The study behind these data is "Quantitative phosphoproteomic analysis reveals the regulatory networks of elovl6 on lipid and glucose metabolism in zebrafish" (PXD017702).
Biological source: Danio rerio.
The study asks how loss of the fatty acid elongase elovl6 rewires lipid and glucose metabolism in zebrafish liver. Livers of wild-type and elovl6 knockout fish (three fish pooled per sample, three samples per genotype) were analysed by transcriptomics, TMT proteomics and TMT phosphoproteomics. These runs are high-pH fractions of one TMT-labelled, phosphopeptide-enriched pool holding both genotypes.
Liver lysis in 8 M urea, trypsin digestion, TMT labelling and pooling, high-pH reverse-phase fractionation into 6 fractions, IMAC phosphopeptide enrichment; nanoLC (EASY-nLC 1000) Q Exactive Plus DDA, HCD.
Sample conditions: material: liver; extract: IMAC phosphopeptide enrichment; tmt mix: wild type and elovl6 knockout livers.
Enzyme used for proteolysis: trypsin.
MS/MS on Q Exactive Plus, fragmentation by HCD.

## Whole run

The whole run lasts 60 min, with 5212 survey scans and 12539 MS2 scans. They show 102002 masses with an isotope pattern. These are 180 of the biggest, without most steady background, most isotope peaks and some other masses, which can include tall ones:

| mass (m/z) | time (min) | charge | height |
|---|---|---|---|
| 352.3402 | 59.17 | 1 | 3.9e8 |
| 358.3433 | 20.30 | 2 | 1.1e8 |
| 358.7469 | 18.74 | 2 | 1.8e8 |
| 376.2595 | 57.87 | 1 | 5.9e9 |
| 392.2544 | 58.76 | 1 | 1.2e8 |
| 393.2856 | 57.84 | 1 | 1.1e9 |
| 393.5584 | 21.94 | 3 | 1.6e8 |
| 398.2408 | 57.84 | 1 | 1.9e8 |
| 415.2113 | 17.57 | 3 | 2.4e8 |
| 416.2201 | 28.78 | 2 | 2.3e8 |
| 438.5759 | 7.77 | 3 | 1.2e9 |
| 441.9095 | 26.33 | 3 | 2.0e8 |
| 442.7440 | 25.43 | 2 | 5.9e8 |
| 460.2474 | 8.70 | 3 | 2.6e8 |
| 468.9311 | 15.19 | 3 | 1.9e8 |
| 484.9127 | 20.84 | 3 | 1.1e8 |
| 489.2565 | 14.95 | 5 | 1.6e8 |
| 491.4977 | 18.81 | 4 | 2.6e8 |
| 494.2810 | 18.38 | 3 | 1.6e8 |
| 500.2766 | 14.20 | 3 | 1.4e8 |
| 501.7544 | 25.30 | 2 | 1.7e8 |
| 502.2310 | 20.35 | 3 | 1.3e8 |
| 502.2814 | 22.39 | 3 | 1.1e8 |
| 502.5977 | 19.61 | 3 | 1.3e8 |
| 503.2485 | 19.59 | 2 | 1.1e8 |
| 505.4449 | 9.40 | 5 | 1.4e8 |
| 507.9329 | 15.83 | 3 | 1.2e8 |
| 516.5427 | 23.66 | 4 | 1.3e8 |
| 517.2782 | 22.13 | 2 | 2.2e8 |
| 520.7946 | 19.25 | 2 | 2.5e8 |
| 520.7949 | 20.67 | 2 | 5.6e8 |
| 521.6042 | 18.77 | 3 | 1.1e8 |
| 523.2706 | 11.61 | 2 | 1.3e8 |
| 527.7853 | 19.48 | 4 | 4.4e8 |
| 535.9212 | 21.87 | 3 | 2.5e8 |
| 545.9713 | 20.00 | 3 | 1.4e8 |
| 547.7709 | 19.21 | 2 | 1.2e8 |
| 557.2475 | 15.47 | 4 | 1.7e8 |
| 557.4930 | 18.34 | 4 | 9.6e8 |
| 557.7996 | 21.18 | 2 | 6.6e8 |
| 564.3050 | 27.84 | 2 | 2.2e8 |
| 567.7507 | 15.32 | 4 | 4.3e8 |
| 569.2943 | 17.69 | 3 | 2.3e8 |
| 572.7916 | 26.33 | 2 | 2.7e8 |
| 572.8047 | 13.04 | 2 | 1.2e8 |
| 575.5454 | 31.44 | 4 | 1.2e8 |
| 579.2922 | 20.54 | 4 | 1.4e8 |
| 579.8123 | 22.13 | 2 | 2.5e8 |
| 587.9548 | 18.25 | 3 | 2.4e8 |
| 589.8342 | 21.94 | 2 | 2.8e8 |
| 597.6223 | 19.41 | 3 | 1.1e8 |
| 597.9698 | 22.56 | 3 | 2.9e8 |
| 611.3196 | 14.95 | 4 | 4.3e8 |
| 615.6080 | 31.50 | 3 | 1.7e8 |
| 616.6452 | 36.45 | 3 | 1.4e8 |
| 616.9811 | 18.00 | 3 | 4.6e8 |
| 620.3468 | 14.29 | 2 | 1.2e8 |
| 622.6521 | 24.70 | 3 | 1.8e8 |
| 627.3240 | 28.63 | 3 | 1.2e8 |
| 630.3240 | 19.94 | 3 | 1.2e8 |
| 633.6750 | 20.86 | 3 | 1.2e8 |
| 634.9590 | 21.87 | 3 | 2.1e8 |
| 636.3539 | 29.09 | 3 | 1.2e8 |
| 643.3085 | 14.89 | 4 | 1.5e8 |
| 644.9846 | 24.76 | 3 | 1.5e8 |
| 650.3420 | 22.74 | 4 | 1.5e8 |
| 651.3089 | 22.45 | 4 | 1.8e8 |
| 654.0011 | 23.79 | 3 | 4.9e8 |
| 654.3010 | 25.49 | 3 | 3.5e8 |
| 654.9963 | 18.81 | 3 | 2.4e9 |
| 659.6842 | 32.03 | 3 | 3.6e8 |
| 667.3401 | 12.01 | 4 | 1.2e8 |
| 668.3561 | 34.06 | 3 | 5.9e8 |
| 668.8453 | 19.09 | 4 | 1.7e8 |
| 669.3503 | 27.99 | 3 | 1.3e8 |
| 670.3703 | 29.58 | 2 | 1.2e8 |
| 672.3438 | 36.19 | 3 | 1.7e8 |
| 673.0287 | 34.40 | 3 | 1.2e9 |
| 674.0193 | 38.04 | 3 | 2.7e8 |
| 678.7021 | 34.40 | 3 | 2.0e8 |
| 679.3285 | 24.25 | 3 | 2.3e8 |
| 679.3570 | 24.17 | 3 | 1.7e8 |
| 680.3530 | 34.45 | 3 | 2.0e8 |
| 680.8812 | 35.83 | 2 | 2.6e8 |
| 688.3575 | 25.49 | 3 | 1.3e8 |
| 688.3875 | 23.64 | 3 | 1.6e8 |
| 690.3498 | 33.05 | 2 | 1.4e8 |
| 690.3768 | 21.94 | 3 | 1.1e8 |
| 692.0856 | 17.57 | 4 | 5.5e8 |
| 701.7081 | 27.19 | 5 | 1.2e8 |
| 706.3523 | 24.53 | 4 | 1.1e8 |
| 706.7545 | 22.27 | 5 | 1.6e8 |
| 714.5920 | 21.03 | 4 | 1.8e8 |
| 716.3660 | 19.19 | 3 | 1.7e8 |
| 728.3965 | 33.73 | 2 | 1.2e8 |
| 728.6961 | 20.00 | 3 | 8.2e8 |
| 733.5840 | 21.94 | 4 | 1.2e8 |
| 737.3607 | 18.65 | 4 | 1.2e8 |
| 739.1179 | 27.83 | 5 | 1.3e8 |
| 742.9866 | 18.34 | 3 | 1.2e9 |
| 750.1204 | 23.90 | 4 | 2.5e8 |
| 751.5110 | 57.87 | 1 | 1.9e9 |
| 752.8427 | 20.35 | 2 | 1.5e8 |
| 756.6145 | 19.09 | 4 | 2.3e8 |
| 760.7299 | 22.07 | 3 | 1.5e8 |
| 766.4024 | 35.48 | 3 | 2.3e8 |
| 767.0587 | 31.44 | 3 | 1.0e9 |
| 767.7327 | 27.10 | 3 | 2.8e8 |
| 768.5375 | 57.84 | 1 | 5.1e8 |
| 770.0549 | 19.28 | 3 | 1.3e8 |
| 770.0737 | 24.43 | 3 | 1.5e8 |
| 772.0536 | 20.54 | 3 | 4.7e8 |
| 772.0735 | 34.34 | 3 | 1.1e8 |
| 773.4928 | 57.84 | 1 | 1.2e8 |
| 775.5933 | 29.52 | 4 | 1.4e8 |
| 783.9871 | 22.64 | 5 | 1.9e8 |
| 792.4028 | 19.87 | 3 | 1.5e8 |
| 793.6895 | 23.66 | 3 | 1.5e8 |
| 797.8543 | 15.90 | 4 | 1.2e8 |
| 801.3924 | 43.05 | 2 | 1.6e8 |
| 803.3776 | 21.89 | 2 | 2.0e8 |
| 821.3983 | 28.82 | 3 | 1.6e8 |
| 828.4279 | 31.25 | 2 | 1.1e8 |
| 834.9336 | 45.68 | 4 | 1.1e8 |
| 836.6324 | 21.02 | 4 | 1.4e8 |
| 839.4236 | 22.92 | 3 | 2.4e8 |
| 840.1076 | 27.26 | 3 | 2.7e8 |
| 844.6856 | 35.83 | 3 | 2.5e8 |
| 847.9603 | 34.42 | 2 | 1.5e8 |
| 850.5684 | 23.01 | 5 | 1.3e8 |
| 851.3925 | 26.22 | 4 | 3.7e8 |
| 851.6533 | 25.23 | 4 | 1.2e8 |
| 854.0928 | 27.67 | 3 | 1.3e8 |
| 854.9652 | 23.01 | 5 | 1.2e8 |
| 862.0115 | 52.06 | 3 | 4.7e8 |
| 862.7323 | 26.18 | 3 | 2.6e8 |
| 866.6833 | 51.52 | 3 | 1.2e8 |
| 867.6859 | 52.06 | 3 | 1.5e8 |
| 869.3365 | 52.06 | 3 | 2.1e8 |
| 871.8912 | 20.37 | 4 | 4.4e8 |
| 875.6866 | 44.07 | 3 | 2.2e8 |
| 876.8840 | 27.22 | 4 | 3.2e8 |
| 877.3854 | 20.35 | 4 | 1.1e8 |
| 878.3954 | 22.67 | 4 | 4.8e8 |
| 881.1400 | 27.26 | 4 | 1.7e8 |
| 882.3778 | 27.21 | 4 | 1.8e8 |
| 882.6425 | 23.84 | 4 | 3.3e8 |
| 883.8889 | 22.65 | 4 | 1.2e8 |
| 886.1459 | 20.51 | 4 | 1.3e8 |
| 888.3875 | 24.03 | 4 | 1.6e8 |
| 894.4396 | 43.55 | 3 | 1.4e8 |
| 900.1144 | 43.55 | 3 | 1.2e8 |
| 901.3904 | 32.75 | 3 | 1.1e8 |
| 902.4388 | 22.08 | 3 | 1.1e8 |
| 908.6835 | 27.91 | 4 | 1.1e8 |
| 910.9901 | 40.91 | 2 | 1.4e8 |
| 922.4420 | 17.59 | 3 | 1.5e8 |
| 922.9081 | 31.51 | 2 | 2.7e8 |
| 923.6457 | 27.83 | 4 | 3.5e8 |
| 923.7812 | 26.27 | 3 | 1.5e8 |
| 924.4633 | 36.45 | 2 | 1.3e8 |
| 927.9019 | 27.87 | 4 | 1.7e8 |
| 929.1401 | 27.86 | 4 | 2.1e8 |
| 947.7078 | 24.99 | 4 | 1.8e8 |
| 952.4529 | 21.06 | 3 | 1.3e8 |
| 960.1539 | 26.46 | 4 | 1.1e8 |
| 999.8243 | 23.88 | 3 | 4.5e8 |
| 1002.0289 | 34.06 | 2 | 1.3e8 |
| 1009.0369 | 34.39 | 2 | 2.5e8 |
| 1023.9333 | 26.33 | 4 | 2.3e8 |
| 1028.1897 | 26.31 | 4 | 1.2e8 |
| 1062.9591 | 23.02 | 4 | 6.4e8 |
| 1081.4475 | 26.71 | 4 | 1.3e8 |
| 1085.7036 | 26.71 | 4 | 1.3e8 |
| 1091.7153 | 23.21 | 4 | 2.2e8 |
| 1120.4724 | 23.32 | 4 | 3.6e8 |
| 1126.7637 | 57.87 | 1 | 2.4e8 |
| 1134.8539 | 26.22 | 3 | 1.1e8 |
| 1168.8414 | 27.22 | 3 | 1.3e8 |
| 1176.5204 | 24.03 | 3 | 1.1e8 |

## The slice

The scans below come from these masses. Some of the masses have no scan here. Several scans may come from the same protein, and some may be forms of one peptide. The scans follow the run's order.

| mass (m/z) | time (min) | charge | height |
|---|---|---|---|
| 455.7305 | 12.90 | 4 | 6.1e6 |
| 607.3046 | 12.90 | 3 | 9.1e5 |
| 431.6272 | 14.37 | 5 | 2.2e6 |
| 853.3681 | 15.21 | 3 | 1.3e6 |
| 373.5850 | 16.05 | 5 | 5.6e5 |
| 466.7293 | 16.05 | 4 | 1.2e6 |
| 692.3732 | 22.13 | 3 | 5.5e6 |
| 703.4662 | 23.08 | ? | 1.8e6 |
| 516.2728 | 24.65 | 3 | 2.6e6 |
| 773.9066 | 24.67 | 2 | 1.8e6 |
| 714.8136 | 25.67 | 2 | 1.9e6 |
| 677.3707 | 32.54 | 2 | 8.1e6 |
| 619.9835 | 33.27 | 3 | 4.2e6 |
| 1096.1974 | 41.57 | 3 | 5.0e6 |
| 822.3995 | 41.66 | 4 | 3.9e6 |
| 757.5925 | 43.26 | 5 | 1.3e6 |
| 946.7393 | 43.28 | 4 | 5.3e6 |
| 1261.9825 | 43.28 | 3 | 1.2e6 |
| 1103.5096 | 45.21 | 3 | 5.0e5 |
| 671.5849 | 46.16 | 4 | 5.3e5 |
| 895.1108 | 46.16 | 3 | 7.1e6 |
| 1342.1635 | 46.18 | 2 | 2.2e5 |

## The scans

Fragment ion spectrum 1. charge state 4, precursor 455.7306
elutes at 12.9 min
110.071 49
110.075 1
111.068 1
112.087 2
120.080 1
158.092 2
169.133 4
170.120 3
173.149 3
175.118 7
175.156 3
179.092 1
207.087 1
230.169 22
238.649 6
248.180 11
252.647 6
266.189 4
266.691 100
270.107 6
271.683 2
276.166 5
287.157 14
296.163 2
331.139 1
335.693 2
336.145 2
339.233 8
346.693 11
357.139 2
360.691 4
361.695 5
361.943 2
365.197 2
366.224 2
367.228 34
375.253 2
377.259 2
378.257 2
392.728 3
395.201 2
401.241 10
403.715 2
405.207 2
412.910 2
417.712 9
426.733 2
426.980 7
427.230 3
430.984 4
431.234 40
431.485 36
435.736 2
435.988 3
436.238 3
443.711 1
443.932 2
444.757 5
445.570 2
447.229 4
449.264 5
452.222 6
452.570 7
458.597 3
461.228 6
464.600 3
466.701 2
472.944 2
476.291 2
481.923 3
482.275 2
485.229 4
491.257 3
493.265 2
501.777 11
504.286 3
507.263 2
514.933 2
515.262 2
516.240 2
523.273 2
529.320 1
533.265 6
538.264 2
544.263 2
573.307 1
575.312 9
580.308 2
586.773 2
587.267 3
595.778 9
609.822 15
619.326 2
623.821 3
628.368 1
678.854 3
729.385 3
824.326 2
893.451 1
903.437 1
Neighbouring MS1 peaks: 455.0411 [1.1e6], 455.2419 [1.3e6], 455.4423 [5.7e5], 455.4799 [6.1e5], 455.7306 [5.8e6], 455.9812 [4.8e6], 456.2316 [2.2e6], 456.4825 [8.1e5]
Match: [TMT6plex]-HHS[Phospho]FNSPGDK[TMT6plex]R 99%
Annotated peaks: 110.071 (imm H), 112.087 (imm R-NH3), 120.080 (imm F), 158.092 (y1-NH3), 175.118 (y1), 230.169 (tag ion), 252.647 (b2 2+), 266.691 (y2 2+), 270.107 (int(PGD)), 287.157 (b3-H3PO4 2+), 336.145 (b3 2+), 339.233 (a1), 357.139 (int(SPGD)), 360.691 (b4-H3PO4 2+), 367.228 (b1), 392.728 (y5-NH3 2+), 401.241 (y5 2+), 417.712 (b5-H3PO4 2+), 431.234 (p-H3PO4 4+), 431.485 (p-H3PO4 4+ M+1), 444.757 (y6 2+), 461.228 (b6-H3PO4 2+), 466.701 (b5 2+), 476.291 (a2), 485.229 (y10 3+), 493.265 (y7-NH3 2+), 501.777 (y7 2+), 504.286 (b2), 538.264 (b8-H3PO4 2+), 573.307 (b3-H3PO4), 575.312 (y8 2+), 595.778 (b9-H3PO4 2+), 609.822 (y9-H3PO4 2+)

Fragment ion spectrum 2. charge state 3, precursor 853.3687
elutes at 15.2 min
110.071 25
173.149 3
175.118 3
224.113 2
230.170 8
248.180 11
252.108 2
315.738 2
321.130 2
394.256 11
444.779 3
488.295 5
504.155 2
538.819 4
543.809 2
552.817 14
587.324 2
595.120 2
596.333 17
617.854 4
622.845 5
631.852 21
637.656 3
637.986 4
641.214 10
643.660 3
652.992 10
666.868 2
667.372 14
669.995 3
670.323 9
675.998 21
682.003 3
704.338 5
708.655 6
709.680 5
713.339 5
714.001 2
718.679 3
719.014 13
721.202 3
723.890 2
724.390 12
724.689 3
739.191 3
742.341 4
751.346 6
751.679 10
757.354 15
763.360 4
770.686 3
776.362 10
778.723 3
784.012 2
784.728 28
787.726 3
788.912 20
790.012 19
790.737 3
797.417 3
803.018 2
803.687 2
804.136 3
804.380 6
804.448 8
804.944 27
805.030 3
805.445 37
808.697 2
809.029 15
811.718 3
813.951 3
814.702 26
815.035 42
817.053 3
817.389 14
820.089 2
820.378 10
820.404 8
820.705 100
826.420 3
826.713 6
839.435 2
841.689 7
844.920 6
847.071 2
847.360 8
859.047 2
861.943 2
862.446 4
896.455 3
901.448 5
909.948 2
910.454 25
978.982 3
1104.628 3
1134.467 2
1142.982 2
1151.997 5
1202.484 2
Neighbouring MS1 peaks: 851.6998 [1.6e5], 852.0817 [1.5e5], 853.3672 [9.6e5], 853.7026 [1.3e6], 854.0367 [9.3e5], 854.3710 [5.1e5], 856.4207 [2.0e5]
Match: no peptide assigned

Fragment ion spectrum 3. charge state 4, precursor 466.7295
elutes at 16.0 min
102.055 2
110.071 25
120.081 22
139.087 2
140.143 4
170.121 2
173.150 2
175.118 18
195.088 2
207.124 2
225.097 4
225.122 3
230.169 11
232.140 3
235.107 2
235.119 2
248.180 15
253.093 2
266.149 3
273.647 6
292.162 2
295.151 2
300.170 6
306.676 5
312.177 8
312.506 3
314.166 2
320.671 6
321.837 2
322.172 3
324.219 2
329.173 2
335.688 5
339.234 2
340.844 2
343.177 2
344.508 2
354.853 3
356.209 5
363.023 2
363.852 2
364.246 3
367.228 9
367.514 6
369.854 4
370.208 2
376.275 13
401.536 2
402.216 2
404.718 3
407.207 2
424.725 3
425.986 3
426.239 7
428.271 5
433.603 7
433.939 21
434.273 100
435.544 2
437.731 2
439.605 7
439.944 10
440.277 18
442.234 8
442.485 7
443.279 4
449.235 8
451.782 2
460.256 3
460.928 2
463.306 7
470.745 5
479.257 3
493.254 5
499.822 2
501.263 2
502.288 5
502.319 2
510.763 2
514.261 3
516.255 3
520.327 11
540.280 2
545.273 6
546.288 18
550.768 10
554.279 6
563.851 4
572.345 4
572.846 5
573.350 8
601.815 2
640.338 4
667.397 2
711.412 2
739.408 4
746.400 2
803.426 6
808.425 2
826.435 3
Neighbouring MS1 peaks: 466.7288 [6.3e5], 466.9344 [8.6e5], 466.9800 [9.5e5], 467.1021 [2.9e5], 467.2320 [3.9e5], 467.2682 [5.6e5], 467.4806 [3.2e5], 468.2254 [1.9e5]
Match: [TMT6plex]-HFS[Phospho]GVSHGSLPHHR 99%
Annotated peaks: 110.071 (imm H), 120.081 (imm F), 175.118 (y1), 225.122 (y3 2+), 230.169 (tag ion), 273.647 (y4 2+), 292.162 (b3-H3PO4 2+), 295.151 (y2-NH3), 312.177 (y2), 314.166 (y8 3+), 320.671 (b4-H3PO4 2+), 339.234 (a1), 343.177 (y9 3+), 367.228 (b1), 370.208 (b5-H3PO4 2+), 402.216 (y7 2+), 442.234 (p-H3PO4 4+), 442.485 (p-H3PO4 4+ M+1), 449.235 (y3), 470.745 (y8 2+), 510.763 (b8-H3PO4 2+), 514.261 (y9 2+), 546.288 (y4), 554.279 (b9-H3PO4 2+), 640.338 (b4-H3PO4), 739.408 (b5-H3PO4), 746.400 (y6), 803.426 (y7), 826.435 (b6-H3PO4)

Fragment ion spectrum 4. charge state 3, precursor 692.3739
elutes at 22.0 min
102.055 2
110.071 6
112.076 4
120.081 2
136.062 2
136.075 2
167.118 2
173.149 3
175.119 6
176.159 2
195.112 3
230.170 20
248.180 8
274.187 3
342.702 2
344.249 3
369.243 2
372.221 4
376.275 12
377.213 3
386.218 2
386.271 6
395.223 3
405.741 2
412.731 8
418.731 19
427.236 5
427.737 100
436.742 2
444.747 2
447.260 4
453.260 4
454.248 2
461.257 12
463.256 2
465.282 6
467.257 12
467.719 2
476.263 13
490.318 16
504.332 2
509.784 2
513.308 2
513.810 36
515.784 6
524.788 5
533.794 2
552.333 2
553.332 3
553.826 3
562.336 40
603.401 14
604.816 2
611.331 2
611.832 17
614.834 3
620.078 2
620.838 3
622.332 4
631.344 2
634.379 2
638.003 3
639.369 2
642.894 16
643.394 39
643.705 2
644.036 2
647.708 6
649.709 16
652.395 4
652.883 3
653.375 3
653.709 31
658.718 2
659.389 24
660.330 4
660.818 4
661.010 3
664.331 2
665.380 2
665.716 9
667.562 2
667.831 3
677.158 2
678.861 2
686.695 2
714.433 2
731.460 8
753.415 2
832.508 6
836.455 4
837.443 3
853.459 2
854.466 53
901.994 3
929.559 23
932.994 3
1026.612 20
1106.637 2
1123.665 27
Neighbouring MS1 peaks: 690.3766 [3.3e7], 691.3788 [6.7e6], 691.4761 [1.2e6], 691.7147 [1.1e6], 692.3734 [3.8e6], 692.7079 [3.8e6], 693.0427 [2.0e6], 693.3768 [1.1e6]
Match: [TMT6plex]-RPSNST[Phospho]PPPTQLNK[TMT6plex] 65% / [TMT6plex]-RPSNS[Phospho]TPPPTQLNK[TMT6plex] 30%
Annotated peaks for the leading candidate: 167.118 (int(PP-CO)), 195.112 (int(PP)), 230.170 (tag ion), 342.702 (b4 2+), 376.275 (y1), 377.213 (b5-H2O 2+), 386.218 (b5 2+), 386.271 (b1), 427.737 (b6-H3PO4 2+), 465.282 (y6 2+), 467.719 (b6-H2O 2+), 476.263 (b7-H3PO4 2+), 490.318 (y2), 513.810 (y7 2+), 524.788 (b8-H3PO4 2+), 553.332 (b3-NH3), 553.826 (y8-NH3 2+), 562.336 (y8 2+), 603.401 (y3), 686.695 (p-NH3 3+), 714.433 (y4-NH3), 731.460 (y4), 753.415 (b5-H2O), 832.508 (y5), 854.466 (b6-H3PO4), 929.559 (y6), 1026.612 (y7), 1106.637 (y8-NH3), 1123.665 (y8)

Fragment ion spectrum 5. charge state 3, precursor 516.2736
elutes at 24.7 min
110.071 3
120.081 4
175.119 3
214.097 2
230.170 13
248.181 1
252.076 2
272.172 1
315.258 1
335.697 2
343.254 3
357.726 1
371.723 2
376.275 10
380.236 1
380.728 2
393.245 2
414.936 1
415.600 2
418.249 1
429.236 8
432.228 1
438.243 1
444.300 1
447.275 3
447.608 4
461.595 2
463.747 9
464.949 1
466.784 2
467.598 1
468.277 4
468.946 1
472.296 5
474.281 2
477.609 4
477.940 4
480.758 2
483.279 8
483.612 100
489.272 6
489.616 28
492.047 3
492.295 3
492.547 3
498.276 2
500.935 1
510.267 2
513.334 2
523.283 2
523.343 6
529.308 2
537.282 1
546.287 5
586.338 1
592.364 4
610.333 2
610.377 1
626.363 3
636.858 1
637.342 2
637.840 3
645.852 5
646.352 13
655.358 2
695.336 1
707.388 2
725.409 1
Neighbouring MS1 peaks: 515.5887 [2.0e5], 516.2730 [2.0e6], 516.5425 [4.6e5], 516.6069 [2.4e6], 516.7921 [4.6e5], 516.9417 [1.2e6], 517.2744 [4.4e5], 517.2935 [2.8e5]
Match: [TMT6plex]-IENRDS[Phospho]FK[TMT6plex] 99%
Annotated peaks: 120.081 (imm F), 230.170 (tag ion), 315.258 (a1), 343.254 (b1), 371.723 (b4 2+), 376.275 (y1), 429.236 (b5 2+), 444.300 (a2), 463.747 (b6-H3PO4 2+), 472.296 (b2), 483.612 (p-H3PO4 3+), 489.272 (y6-H3PO4 2+), 510.267 (p-H2O 3+), 523.343 (y2), 537.282 (b7-H3PO4 2+), 586.338 (b3), 592.364 (y3-H3PO4), 707.388 (y4-H3PO4), 725.409 (b4-NH3)

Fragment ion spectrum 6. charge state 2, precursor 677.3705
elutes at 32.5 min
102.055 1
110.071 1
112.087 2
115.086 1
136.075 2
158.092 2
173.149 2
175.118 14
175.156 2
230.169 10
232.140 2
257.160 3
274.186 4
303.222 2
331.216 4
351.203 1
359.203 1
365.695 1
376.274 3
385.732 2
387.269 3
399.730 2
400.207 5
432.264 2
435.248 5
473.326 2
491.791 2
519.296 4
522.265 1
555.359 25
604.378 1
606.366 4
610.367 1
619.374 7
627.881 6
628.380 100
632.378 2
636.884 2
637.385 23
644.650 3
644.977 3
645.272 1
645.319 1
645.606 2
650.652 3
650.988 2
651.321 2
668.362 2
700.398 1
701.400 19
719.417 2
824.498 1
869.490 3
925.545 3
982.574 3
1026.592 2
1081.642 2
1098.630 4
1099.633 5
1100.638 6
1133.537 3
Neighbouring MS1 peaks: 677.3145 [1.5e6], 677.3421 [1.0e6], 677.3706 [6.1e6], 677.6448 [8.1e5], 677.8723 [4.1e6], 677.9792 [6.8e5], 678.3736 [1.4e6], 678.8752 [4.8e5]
Match: [TMT6plex]-TTSIS[Phospho]PALVR 99%
Annotated peaks: 112.087 (imm R-NH3), 158.092 (y1-NH3), 175.118 (y1), 230.169 (tag ion), 257.160 (y2-NH3), 274.186 (y2), 303.222 (a1), 331.216 (b1), 387.269 (y3), 432.264 (b2), 519.296 (b3), 555.359 (y5), 628.380 (p-H3PO4 2+), 632.378 (b4), 668.362 (p-H2O 2+), 701.400 (b5-H3PO4), 824.498 (y8-H3PO4), 869.490 (b7-H3PO4), 925.545 (y9-H3PO4), 982.574 (b8-H3PO4), 1081.642 (b9-H3PO4)

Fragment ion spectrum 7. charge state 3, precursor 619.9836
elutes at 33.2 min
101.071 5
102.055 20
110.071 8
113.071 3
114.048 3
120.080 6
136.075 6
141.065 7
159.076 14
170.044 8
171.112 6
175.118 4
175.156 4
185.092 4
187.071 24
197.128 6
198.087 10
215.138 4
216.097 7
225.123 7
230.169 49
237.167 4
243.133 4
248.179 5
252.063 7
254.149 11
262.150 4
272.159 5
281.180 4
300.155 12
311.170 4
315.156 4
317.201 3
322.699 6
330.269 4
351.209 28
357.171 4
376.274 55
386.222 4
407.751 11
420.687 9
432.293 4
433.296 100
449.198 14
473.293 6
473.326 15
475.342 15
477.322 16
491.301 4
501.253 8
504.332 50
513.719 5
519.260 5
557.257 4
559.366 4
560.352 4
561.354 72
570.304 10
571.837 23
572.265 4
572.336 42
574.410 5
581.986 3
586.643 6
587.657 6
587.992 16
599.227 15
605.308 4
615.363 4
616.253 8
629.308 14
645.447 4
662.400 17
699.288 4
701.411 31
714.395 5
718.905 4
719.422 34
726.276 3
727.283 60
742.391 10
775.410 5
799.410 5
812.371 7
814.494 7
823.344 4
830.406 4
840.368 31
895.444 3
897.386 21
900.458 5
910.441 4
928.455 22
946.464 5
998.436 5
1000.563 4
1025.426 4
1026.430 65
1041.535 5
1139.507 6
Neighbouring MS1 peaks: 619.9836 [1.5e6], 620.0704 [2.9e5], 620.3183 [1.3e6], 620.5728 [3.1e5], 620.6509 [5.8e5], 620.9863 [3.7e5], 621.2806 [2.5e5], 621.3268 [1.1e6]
Match: [TMT6plex]-SS[Phospho]EQVGVGLGSDGK[TMT6plex] 80% / something unlisted 20%
Annotated peaks: 101.071 (imm Q), 102.055 (imm E), 230.169 (tag ion), 317.201 (b1), 376.274 (y1), 386.222 (b2-H3PO4), 433.296 (y2), 742.391 (b5-H3PO4), 799.410 (b6-H3PO4), 812.371 (a5), 823.344 (b5-NH3), 840.368 (b5), 897.386 (b6), 1000.563 (y9-H2O)

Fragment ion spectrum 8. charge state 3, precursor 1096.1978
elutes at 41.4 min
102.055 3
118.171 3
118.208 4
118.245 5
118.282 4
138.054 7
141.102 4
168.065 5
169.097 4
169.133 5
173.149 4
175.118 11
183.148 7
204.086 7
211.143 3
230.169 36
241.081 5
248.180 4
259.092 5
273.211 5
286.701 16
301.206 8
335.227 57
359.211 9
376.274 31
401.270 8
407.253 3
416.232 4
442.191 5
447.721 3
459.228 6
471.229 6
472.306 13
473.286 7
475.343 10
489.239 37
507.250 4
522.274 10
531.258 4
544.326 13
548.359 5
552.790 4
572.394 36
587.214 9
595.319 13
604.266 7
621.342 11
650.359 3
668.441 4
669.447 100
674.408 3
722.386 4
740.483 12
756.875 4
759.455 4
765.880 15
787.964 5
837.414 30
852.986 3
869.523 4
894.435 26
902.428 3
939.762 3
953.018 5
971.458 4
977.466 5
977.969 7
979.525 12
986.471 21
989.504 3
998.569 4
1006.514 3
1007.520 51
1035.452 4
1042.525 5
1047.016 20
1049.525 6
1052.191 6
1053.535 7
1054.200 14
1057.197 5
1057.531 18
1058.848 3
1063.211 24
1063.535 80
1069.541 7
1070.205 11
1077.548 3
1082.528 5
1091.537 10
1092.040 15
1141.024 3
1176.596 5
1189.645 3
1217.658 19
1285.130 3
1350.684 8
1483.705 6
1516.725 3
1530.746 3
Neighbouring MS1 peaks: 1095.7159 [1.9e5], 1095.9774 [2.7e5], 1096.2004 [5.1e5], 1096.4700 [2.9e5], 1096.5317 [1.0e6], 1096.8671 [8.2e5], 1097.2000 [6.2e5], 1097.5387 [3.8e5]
Match: [TMT6plex]-EYVTDGIPIPAGSEPEDEVK[TMT6plex]N[Deamidated]GT[Phospho]SSR 90%
Annotated peaks: 102.055 (imm E), 175.118 (y1), 230.169 (tag ion), 359.211 (b1), 442.191 (int(PAGSE)), 489.239 (y5-H3PO4), 522.274 (b2), 587.214 (y5), 595.319 (y9-H3PO4 2+), 604.266 (y6-H3PO4), 621.342 (b3), 722.386 (b4), 765.880 (y12-H3PO4 2+), 837.414 (b5), 894.435 (b6), 902.428 (y15-H3PO4 2+), 979.525 (a7), 986.471 (y17-H3PO4 2+), 989.504 (b7-H2O), 1007.520 (b7), 1035.452 (y17 2+), 1063.535 (p-H3PO4 3+), 1091.537 (y19-H3PO4 2+), 1092.040 (y19-H3PO4 2+ M+1), 1176.596 (y21-H3PO4 2+), 1217.658 (b9), 1350.684 (b21 2+), 1530.746 (y12-H3PO4)

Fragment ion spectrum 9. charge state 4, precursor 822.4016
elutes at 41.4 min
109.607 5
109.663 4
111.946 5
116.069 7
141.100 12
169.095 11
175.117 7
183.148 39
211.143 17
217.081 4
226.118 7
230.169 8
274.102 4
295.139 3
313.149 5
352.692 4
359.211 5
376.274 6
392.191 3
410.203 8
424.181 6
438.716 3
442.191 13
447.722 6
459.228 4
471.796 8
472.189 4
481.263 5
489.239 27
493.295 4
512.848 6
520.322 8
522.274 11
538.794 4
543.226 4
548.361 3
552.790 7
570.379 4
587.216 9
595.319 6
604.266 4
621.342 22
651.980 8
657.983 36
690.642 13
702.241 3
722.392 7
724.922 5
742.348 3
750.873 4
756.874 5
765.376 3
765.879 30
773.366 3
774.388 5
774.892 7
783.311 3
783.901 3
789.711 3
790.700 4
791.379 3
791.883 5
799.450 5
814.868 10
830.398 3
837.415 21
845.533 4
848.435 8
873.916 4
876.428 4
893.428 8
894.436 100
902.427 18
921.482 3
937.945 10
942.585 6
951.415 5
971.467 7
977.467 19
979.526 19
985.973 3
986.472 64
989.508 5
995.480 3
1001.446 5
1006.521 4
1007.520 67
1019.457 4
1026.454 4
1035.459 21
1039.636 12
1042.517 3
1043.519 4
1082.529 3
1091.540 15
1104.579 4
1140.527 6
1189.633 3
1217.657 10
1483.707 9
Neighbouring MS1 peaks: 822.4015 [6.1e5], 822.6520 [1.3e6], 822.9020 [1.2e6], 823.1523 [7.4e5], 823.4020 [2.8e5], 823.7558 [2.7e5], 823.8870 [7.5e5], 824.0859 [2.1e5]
Same neutral mass as scan 8, in a different charge state and at about the same time. A modification may sit on another residue here, which would move the fragments between the two sites. Recurring here: that scan's b3, b4, b5, b6, b7, b9, y1 and y17 2+.
Match: [TMT6plex]-EYVTDGIPIPAGS[Phospho]EPEDEVK[TMT6plex]N[Deamidated]GTSSR 90%
Annotated peaks: 141.100 (int(PA-CO)), 169.095 (int(PA)), 175.117 (y1), 183.148 (int(IP-CO)), 211.143 (int(IP)), 217.081 (int(TD)), 226.118 (int(PAG)), 230.169 (tag ion), 274.102 (int(TDG)), 359.211 (b1), 481.263 (y7-H2O 2+), 489.239 (y5-H2O), 522.274 (b2), 595.319 (y9-H2O 2+), 604.266 (y6-H2O), 621.342 (b3), 690.642 (y17 3+), 722.392 (b4), 765.879 (y12-H2O 2+), 774.892 (y12 2+), 830.398 (y13-H2O 2+), 837.415 (b5), 873.916 (y14-H3PO4 2+), 876.428 (b6-H2O), 894.436 (b6), 902.427 (y15-H3PO4 2+), 937.945 (y16-H3PO4 2+), 951.415 (y15 2+), 979.526 (y7), 986.472 (y17-H3PO4 2+), 989.508 (b7-H2O), 1007.520 (b7), 1026.454 (y17-H2O 2+), 1035.459 (y17 2+), 1091.540 (y19-H3PO4 2+), 1104.579 (b8), 1140.527 (y19 2+), 1189.633 (y9-H2O), 1217.657 (b9)

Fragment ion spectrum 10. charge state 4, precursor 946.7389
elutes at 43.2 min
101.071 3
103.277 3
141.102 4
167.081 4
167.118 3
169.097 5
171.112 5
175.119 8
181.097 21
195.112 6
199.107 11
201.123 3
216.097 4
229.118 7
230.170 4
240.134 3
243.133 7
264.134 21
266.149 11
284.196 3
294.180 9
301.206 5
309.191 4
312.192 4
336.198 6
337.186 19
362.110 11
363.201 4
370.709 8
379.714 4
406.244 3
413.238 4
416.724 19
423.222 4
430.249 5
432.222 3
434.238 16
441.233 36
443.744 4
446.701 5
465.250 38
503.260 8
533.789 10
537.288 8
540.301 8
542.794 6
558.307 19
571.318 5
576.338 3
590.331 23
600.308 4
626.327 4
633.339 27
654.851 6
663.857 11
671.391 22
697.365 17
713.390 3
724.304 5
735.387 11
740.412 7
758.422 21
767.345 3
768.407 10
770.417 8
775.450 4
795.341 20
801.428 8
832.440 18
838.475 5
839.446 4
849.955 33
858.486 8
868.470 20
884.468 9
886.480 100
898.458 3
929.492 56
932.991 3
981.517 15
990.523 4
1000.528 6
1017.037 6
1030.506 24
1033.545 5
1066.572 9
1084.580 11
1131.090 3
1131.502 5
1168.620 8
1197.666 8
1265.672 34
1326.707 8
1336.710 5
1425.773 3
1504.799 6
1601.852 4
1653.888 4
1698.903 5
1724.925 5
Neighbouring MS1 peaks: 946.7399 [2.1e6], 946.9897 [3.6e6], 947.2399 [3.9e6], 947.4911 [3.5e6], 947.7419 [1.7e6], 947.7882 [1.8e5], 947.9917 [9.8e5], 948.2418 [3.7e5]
Match: [TMT6plex]-AEQLSQPTIEVLDAPPS[Phospho]PPPAAPPAAPPPTPQHR 99%
Annotated peaks: 101.071 (imm Q), 141.102 (int(AP-CO)), 167.118 (int(PP-CO)), 169.097 (int(AP)), 171.112 (int(PT-CO)), 175.119 (y1), 181.097 (int(PT-H2O)), 195.112 (int(PP)), 199.107 (int(PT)), 201.123 (int(LS)), 216.097 (int(SQ)), 229.118 (int(EV)), 230.170 (tag ion), 240.134 (int(PAA)), 243.133 (int(IE)), 266.149 (int(APP)), 294.180 (int(PTI-H2O)), 301.206 (b1), 312.192 (int(PTI)), 337.186 (int(PPAA)), 362.110 (int(PPS[Phospho])), 363.201 (int(PPPA)), 416.724 (y7 2+), 430.249 (b2), 434.238 (int(PPPAA)), 441.233 (int(PTIE)), 465.250 (y8 2+), 537.288 (y4), 540.301 (b3-H2O), 558.307 (b3), 633.339 (y12 2+), 671.391 (b4), 735.387 (y6), 740.412 (b5-H2O), 758.422 (b5), 801.428 (y16 2+), 832.440 (y7), 849.955 (y17 2+), 858.486 (a6), 868.470 (b6-H2O), 884.468 (y18-H3PO4 2+), 886.480 (b6), 929.492 (y8), 932.991 (y19-H3PO4 2+), 981.517 (y20-H3PO4 2+), 1000.528 (y9), 1017.037 (y21-H3PO4 2+), 1030.506 (y20 2+), 1066.572 (b8-H2O), 1084.580 (b8), 1131.090 (y23-H3PO4 2+), 1168.620 (y11), 1197.666 (b9), 1265.672 (y12), 1326.707 (b10), 1336.710 (y13), 1425.773 (b11), 1504.799 (y15), 1601.852 (y16), 1653.888 (b13), 1698.903 (y17), 1724.925 (b14)

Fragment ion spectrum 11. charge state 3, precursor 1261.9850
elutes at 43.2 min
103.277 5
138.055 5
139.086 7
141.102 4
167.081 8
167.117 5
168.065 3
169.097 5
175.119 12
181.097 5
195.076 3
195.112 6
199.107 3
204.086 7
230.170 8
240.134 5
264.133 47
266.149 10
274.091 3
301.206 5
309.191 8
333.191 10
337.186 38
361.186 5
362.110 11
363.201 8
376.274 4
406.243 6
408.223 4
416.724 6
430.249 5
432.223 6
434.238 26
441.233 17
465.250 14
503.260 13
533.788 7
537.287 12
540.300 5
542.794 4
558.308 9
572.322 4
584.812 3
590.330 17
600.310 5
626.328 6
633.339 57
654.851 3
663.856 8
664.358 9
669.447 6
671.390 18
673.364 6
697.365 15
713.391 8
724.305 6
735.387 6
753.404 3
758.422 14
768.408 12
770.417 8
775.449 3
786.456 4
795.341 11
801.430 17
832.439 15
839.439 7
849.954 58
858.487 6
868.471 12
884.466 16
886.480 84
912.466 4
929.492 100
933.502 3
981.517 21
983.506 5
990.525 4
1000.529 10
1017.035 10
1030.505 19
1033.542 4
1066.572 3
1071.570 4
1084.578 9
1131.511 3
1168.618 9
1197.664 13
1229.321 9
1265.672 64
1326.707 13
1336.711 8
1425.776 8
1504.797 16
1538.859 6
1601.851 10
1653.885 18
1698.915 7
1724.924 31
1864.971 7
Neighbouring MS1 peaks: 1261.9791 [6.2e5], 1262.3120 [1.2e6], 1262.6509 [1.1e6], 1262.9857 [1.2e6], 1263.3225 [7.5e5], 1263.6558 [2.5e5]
Same neutral mass as scan 10, in a different charge state and at about the same time. Recurring here: scan 10's y12 2+, y13, y15, y16, y16 2+, y17, y17 2+ and y20 2+.
Match: [TMT6plex]-AEQLSQPTIEVLDAPPS[Phospho]PPPAAPPAAPPPTPQHR 99%
Annotated peaks: 141.102 (int(AP-CO)), 167.117 (int(PP-CO)), 169.097 (int(AP)), 175.119 (y1), 181.097 (int(PT-H2O)), 195.112 (int(PP)), 199.107 (int(PT)), 230.170 (tag ion), 240.134 (int(PAA)), 266.149 (int(APP)), 301.206 (b1), 337.186 (int(PPAA)), 362.110 (int(PPS[Phospho])), 363.201 (int(PPPA)), 416.724 (y7 2+), 430.249 (b2), 434.238 (int(PPPAA)), 441.233 (int(PTIE)), 465.250 (y8 2+), 537.287 (y4), 540.300 (b3-H2O), 558.308 (b3), 584.812 (y11 2+), 633.339 (y12 2+), 671.390 (b4), 735.387 (y6), 758.422 (b5), 801.430 (y16 2+), 832.439 (y7), 849.954 (y17 2+), 858.487 (a6), 868.471 (b6-H2O), 884.466 (y18-H3PO4 2+), 886.480 (b6), 912.466 (y8-NH3), 929.492 (y8), 981.517 (y20-H3PO4 2+), 983.506 (y9-NH3), 1000.529 (y9), 1017.035 (y21-H3PO4 2+), 1030.505 (y20 2+), 1066.572 (b8-H2O), 1071.570 (y10), 1084.578 (b8), 1168.618 (y11), 1197.664 (b9), 1229.321 (p-H3PO4 3+), 1265.672 (y12), 1326.707 (b10), 1336.711 (y13), 1425.776 (b11), 1504.797 (y15), 1538.859 (b12), 1601.851 (y16), 1653.885 (b13), 1698.915 (y17), 1724.924 (b14), 1864.971 (y19-H3PO4)

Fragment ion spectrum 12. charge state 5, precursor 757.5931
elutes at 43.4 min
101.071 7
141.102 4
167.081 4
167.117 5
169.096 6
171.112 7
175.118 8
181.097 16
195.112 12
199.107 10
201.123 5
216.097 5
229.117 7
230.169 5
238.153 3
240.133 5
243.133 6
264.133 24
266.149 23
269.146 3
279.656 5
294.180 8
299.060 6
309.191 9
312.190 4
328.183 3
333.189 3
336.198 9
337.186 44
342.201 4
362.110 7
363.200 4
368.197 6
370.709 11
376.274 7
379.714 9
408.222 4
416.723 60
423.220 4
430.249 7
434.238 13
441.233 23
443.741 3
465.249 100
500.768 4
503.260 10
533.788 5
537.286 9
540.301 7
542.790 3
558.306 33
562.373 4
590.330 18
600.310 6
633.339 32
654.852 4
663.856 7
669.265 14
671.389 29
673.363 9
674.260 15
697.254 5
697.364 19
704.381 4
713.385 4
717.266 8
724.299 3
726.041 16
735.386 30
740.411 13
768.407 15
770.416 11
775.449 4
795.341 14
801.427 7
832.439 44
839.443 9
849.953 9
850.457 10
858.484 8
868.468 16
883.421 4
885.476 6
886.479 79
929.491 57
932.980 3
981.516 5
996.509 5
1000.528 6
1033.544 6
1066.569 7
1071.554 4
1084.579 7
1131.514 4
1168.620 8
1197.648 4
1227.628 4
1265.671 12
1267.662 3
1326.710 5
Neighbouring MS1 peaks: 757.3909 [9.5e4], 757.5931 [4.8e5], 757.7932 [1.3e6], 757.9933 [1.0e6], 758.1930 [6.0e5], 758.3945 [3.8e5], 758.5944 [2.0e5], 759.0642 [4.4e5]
Same neutral mass as scan 10, at another charge and at about the same time. Shared peaks include that scan's y8, y8 2+, y9, y11, y12, y12 2+, y16 2+ and y17 2+.
Match: [TMT6plex]-AEQLSQPTIEVLDAPPS[Phospho]PPPAAPPAAPPPTPQHR 99%
Annotated peaks: 101.071 (imm Q), 141.102 (int(AP-CO)), 167.117 (int(PP-CO)), 169.096 (int(AP)), 171.112 (int(PT-CO)), 175.118 (y1), 181.097 (int(PT-H2O)), 195.112 (int(PP)), 199.107 (int(PT)), 201.123 (int(LS)), 216.097 (int(SQ)), 229.117 (int(EV)), 230.169 (tag ion), 240.133 (int(PAA)), 243.133 (int(IE)), 266.149 (int(APP)), 269.146 (y4 2+), 294.180 (int(PTI-H2O)), 312.190 (int(PTI)), 328.183 (int(VLD)), 337.186 (int(PPAA)), 342.201 (int(IEV)), 362.110 (int(PPS[Phospho])), 363.200 (int(PPPA)), 368.197 (y6 2+), 416.723 (y7 2+), 430.249 (b2), 434.238 (int(PPPAA)), 441.233 (int(PTIE)), 465.249 (y8 2+), 500.768 (y9 2+), 537.286 (y4), 540.301 (b3-H2O), 558.306 (b3), 633.339 (y12 2+), 671.389 (b4), 704.381 (y14 2+), 735.386 (y6), 740.411 (b5-H2O), 801.427 (y16 2+), 832.439 (y7), 849.953 (y17 2+), 850.457 (y17 2+ M+1), 858.484 (a6), 868.468 (b6-H2O), 886.479 (b6), 929.491 (y8), 981.516 (y20-H3PO4 2+), 1000.528 (y9), 1066.569 (b8-H2O), 1084.579 (b8), 1168.620 (y11), 1265.671 (y12), 1326.710 (b10)

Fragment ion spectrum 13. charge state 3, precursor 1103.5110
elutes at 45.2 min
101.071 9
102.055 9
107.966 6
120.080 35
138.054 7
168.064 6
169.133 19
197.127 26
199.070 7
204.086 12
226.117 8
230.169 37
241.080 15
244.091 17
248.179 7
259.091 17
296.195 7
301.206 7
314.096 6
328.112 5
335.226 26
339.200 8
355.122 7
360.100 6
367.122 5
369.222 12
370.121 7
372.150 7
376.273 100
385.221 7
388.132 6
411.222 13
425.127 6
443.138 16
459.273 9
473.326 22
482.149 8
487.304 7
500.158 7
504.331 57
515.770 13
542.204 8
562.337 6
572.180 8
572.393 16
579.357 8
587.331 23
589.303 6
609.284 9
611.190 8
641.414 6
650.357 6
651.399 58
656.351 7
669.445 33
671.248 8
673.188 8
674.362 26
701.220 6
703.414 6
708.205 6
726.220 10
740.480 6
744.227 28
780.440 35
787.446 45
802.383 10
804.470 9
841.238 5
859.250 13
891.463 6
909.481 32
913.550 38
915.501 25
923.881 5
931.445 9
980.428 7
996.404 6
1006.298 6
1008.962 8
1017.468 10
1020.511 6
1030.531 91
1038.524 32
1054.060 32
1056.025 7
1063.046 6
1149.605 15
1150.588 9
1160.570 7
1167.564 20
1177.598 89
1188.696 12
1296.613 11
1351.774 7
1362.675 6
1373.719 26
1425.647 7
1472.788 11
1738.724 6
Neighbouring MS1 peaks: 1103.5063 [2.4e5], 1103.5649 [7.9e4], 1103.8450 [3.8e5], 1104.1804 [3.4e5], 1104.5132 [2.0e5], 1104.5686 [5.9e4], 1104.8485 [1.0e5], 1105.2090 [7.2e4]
Match: [TMT6plex]-TQQSLQDFPVVDS[Phospho]EEEEEEEFQK[TMT6plex] 99%
Annotated peaks: 101.071 (imm Q), 102.055 (imm E), 120.080 (imm F), 169.133 (int(PV-CO)), 197.127 (int(PV)), 230.169 (tag ion), 241.080 (int(EE-H2O)), 244.091 (int(QD)), 259.091 (int(EE)), 296.195 (int(PVV)), 370.121 (int(EEE-H2O)), 376.273 (y1), 388.132 (int(EEE)), 411.222 (int(PVVD)), 459.273 (b2), 487.304 (y2-NH3), 504.331 (y2), 587.331 (b3), 651.399 (y3), 656.351 (b4-H2O), 674.362 (b4), 780.440 (y4), 787.446 (b5), 909.481 (y5), 915.501 (b6), 1017.468 (y15-H3PO4 2+), 1020.511 (y6-H2O), 1030.531 (b7), 1038.524 (y6), 1149.605 (a8), 1160.570 (b8-NH3), 1167.564 (y7), 1177.598 (b8), 1296.613 (y8), 1373.719 (b10), 1425.647 (y9), 1472.788 (b11), 1738.724 (y12-H3PO4)

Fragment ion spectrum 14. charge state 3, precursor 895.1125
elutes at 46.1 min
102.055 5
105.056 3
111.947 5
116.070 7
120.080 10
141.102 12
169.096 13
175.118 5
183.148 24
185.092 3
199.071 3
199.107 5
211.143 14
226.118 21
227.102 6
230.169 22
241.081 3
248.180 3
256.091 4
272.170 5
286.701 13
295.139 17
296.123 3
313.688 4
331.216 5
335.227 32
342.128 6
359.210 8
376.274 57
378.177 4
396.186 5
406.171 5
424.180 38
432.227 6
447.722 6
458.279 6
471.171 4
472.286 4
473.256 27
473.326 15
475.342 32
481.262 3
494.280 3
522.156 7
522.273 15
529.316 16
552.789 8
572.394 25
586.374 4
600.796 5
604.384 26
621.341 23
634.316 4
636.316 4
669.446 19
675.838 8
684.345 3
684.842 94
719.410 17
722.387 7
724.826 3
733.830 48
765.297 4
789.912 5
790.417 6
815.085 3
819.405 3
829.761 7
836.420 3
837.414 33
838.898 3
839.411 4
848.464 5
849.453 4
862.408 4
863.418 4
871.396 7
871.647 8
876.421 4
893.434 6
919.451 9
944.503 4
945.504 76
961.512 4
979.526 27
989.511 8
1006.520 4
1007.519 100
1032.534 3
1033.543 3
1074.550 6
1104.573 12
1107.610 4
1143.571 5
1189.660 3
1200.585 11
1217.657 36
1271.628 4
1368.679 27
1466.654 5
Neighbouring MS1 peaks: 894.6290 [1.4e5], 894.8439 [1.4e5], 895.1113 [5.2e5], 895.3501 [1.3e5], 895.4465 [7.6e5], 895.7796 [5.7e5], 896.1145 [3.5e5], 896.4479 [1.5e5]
Compared with scan 8, this peptide measures about 603.26 Da lighter. Recurring here: scan 8's b1, b2, b3, b4, b5, b7 and b9. Shifted by that mass, divided by the ion's charge: scan 8's y17 2+ to 733.830 (y11 2+ here).
Match: [TMT6plex]-EYVTDGIPIPAGS[Phospho]EPEDEVK[TMT6plex] 99%
Annotated peaks: 102.055 (imm E), 141.102 (int(PA-CO)), 169.096 (int(PA)), 183.148 (int(IP-CO)), 199.107 (int(EP-CO)), 211.143 (int(IP)), 226.118 (int(PAG)), 227.102 (int(EP)), 230.169 (tag ion), 331.216 (a1), 342.128 (int(PED)), 359.210 (b1), 376.274 (y1), 471.171 (int(EPED)), 473.256 (y6 2+), 475.342 (y2), 494.280 (a2), 522.156 (int(PAGS[Phospho]E)), 522.273 (b2), 586.374 (y3-H2O), 600.796 (y9-H3PO4 2+), 604.384 (y3), 621.341 (b3), 636.316 (y10-H3PO4 2+), 684.842 (y11-H3PO4 2+), 719.410 (y4), 722.387 (b4), 724.826 (y11-H2O 2+), 733.830 (y11 2+), 789.912 (y13-H3PO4 2+), 790.417 (y13-H3PO4 2+ M+1), 819.405 (b5-H2O), 837.414 (b5), 838.898 (y13 2+), 876.421 (b6-H2O), 945.504 (y6), 979.526 (a7), 989.511 (b7-H2O), 1007.519 (b7), 1032.534 (y18-H3PO4 2+), 1074.550 (y7), 1104.573 (b8), 1143.571 (y8-H3PO4), 1189.660 (a9), 1200.585 (y9-H3PO4), 1217.657 (b9), 1271.628 (y10-H3PO4), 1368.679 (y11-H3PO4), 1466.654 (y11)

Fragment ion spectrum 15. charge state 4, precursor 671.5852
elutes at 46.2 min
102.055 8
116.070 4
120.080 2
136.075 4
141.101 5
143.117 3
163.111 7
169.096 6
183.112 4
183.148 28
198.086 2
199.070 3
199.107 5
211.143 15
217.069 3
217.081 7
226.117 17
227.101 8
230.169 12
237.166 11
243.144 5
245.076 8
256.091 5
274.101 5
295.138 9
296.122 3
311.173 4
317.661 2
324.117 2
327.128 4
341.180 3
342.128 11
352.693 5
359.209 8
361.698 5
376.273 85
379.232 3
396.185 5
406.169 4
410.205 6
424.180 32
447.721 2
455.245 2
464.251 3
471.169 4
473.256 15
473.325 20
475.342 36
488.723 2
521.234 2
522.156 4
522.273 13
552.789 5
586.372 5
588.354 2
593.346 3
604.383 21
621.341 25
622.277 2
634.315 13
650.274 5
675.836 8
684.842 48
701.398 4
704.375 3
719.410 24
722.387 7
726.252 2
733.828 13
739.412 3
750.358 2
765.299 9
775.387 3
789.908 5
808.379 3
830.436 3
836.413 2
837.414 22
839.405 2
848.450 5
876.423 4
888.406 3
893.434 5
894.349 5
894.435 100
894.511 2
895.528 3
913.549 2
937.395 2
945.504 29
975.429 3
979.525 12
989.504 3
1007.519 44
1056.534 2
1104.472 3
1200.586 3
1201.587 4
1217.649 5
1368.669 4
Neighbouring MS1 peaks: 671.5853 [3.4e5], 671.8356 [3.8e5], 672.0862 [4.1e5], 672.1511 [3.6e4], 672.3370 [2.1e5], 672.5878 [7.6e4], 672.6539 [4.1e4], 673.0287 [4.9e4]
Same neutral mass as scan 14, at another charge and at about the same time. Shared peaks include scan 14's b9, y1, y2, y3, y4, y6, y6 2+ and y11 2+.
Match: [TMT6plex]-EYVTDGIPIPAGS[Phospho]EPEDEVK[TMT6plex] 99%
Annotated peaks: 102.055 (imm E), 136.075 (imm Y), 141.101 (int(PA-CO)), 169.096 (int(PA)), 183.148 (int(IP-CO)), 199.070 (int(TD-H2O)), 199.107 (int(EP-CO)), 211.143 (int(IP)), 217.081 (int(TD)), 226.117 (int(PAG)), 227.101 (int(EP)), 230.169 (tag ion), 245.076 (int(ED)), 256.091 (int(TDG-H2O)), 274.101 (int(TDG)), 324.117 (int(PED-H2O)), 342.128 (int(PED)), 359.209 (b1), 376.273 (y1), 379.232 (int(PIPA)), 464.251 (y6-H2O 2+), 471.169 (int(EPED)), 473.256 (y6 2+), 475.342 (y2), 522.156 (int(PAGS[Phospho]E)), 522.273 (b2), 586.372 (y3-H2O), 593.346 (a3), 604.383 (y3), 621.341 (b3), 684.842 (y11-H3PO4 2+), 701.398 (y4-H2O), 704.375 (b4-H2O), 719.410 (y4), 722.387 (b4), 733.828 (y11 2+), 789.908 (y13-H3PO4 2+), 830.436 (y5-H2O), 837.414 (b5), 848.450 (y5), 876.423 (b6-H2O), 894.435 (b6), 945.504 (y6), 979.525 (a7), 989.504 (b7-H2O), 1007.519 (b7), 1056.534 (y7-H2O), 1200.586 (y9-H3PO4), 1201.587 (y9-H3PO4 M+1), 1217.649 (b9), 1368.669 (y11-H3PO4)

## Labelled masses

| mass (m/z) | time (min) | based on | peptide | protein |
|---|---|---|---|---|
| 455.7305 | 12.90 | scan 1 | [TMT6plex]-HHS[Phospho]FNSPGDK[TMT6plex]R | tnikb |
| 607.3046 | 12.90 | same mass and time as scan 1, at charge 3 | [TMT6plex]-HHS[Phospho]FNSPGDK[TMT6plex]R | tnikb |
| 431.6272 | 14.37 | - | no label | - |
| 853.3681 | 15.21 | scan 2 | no label | - |
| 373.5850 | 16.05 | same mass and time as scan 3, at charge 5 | [TMT6plex]-HFS[Phospho]GVSHGSLPHHR | dock8 |
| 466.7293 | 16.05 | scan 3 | [TMT6plex]-HFS[Phospho]GVSHGSLPHHR | dock8 |
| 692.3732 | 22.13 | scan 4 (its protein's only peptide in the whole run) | [TMT6plex]-RPSNST[Phospho]PPPTQLNK[TMT6plex] (site uncertain) | ppp2r5d (rests on one peptide) |
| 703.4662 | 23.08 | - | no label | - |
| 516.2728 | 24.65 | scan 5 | [TMT6plex]-IENRDS[Phospho]FK[TMT6plex] | dock8 |
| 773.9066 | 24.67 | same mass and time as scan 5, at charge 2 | [TMT6plex]-IENRDS[Phospho]FK[TMT6plex] | dock8 |
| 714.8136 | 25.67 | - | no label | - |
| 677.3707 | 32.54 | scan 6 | [TMT6plex]-TTSIS[Phospho]PALVR | tnikb |
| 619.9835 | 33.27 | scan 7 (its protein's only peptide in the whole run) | [TMT6plex]-SS[Phospho]EQVGVGLGSDGK[TMT6plex] (uncertain) | glipr2, if the peptide is right (rests on one peptide) |
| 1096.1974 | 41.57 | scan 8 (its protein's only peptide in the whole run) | [TMT6plex]-EYVTDGIPIPAGSEPEDEVK[TMT6plex]N[Deamidated]GT[Phospho]SSR | nherf1a (rests on one peptide) |
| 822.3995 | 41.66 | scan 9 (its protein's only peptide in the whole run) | [TMT6plex]-EYVTDGIPIPAGS[Phospho]EPEDEVK[TMT6plex]N[Deamidated]GTSSR | nherf1a (rests on one peptide) |
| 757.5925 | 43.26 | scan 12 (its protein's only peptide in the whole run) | [TMT6plex]-AEQLSQPTIEVLDAPPS[Phospho]PPPAAPPAAPPPTPQHR | tox4b (rests on one peptide) |
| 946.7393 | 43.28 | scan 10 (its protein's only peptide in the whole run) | [TMT6plex]-AEQLSQPTIEVLDAPPS[Phospho]PPPAAPPAAPPPTPQHR | tox4b (rests on one peptide) |
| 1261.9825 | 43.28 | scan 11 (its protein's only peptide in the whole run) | [TMT6plex]-AEQLSQPTIEVLDAPPS[Phospho]PPPAAPPAAPPPTPQHR | tox4b (rests on one peptide) |
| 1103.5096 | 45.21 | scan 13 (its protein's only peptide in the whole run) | [TMT6plex]-TQQSLQDFPVVDS[Phospho]EEEEEEEFQK[TMT6plex] | tfip11 (rests on one peptide) |
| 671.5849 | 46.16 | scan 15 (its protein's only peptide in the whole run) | [TMT6plex]-EYVTDGIPIPAGS[Phospho]EPEDEVK[TMT6plex] | nherf1a (rests on one peptide) |
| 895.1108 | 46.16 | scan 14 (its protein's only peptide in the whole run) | [TMT6plex]-EYVTDGIPIPAGS[Phospho]EPEDEVK[TMT6plex] | nherf1a (rests on one peptide) |
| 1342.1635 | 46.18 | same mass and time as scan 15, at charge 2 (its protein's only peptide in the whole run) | [TMT6plex]-EYVTDGIPIPAGS[Phospho]EPEDEVK[TMT6plex] | nherf1a (rests on one peptide) |

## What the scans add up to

- Scans 1 and 6: 2 peptides of non-specific serine/threonine protein kinase (tnikb, A0A8M2BA19). These scans cover residues 553-563 and 793-802 of its 1439 residues.
- Scans 3 and 5: 2 peptides of Dedicator of cytokinesis 8 (dock8, F1QJ79). These scans cover residues 27-40 and 2071-2078 of its 2090 residues.
- Scans 8, 9, 14 and 15: 2 peptides of Na(+)/H(+) exchange regulatory cofactor NHE-RF (nherf1a, Q7ZVX1). These scans cover residues 104-129 of its 386 residues.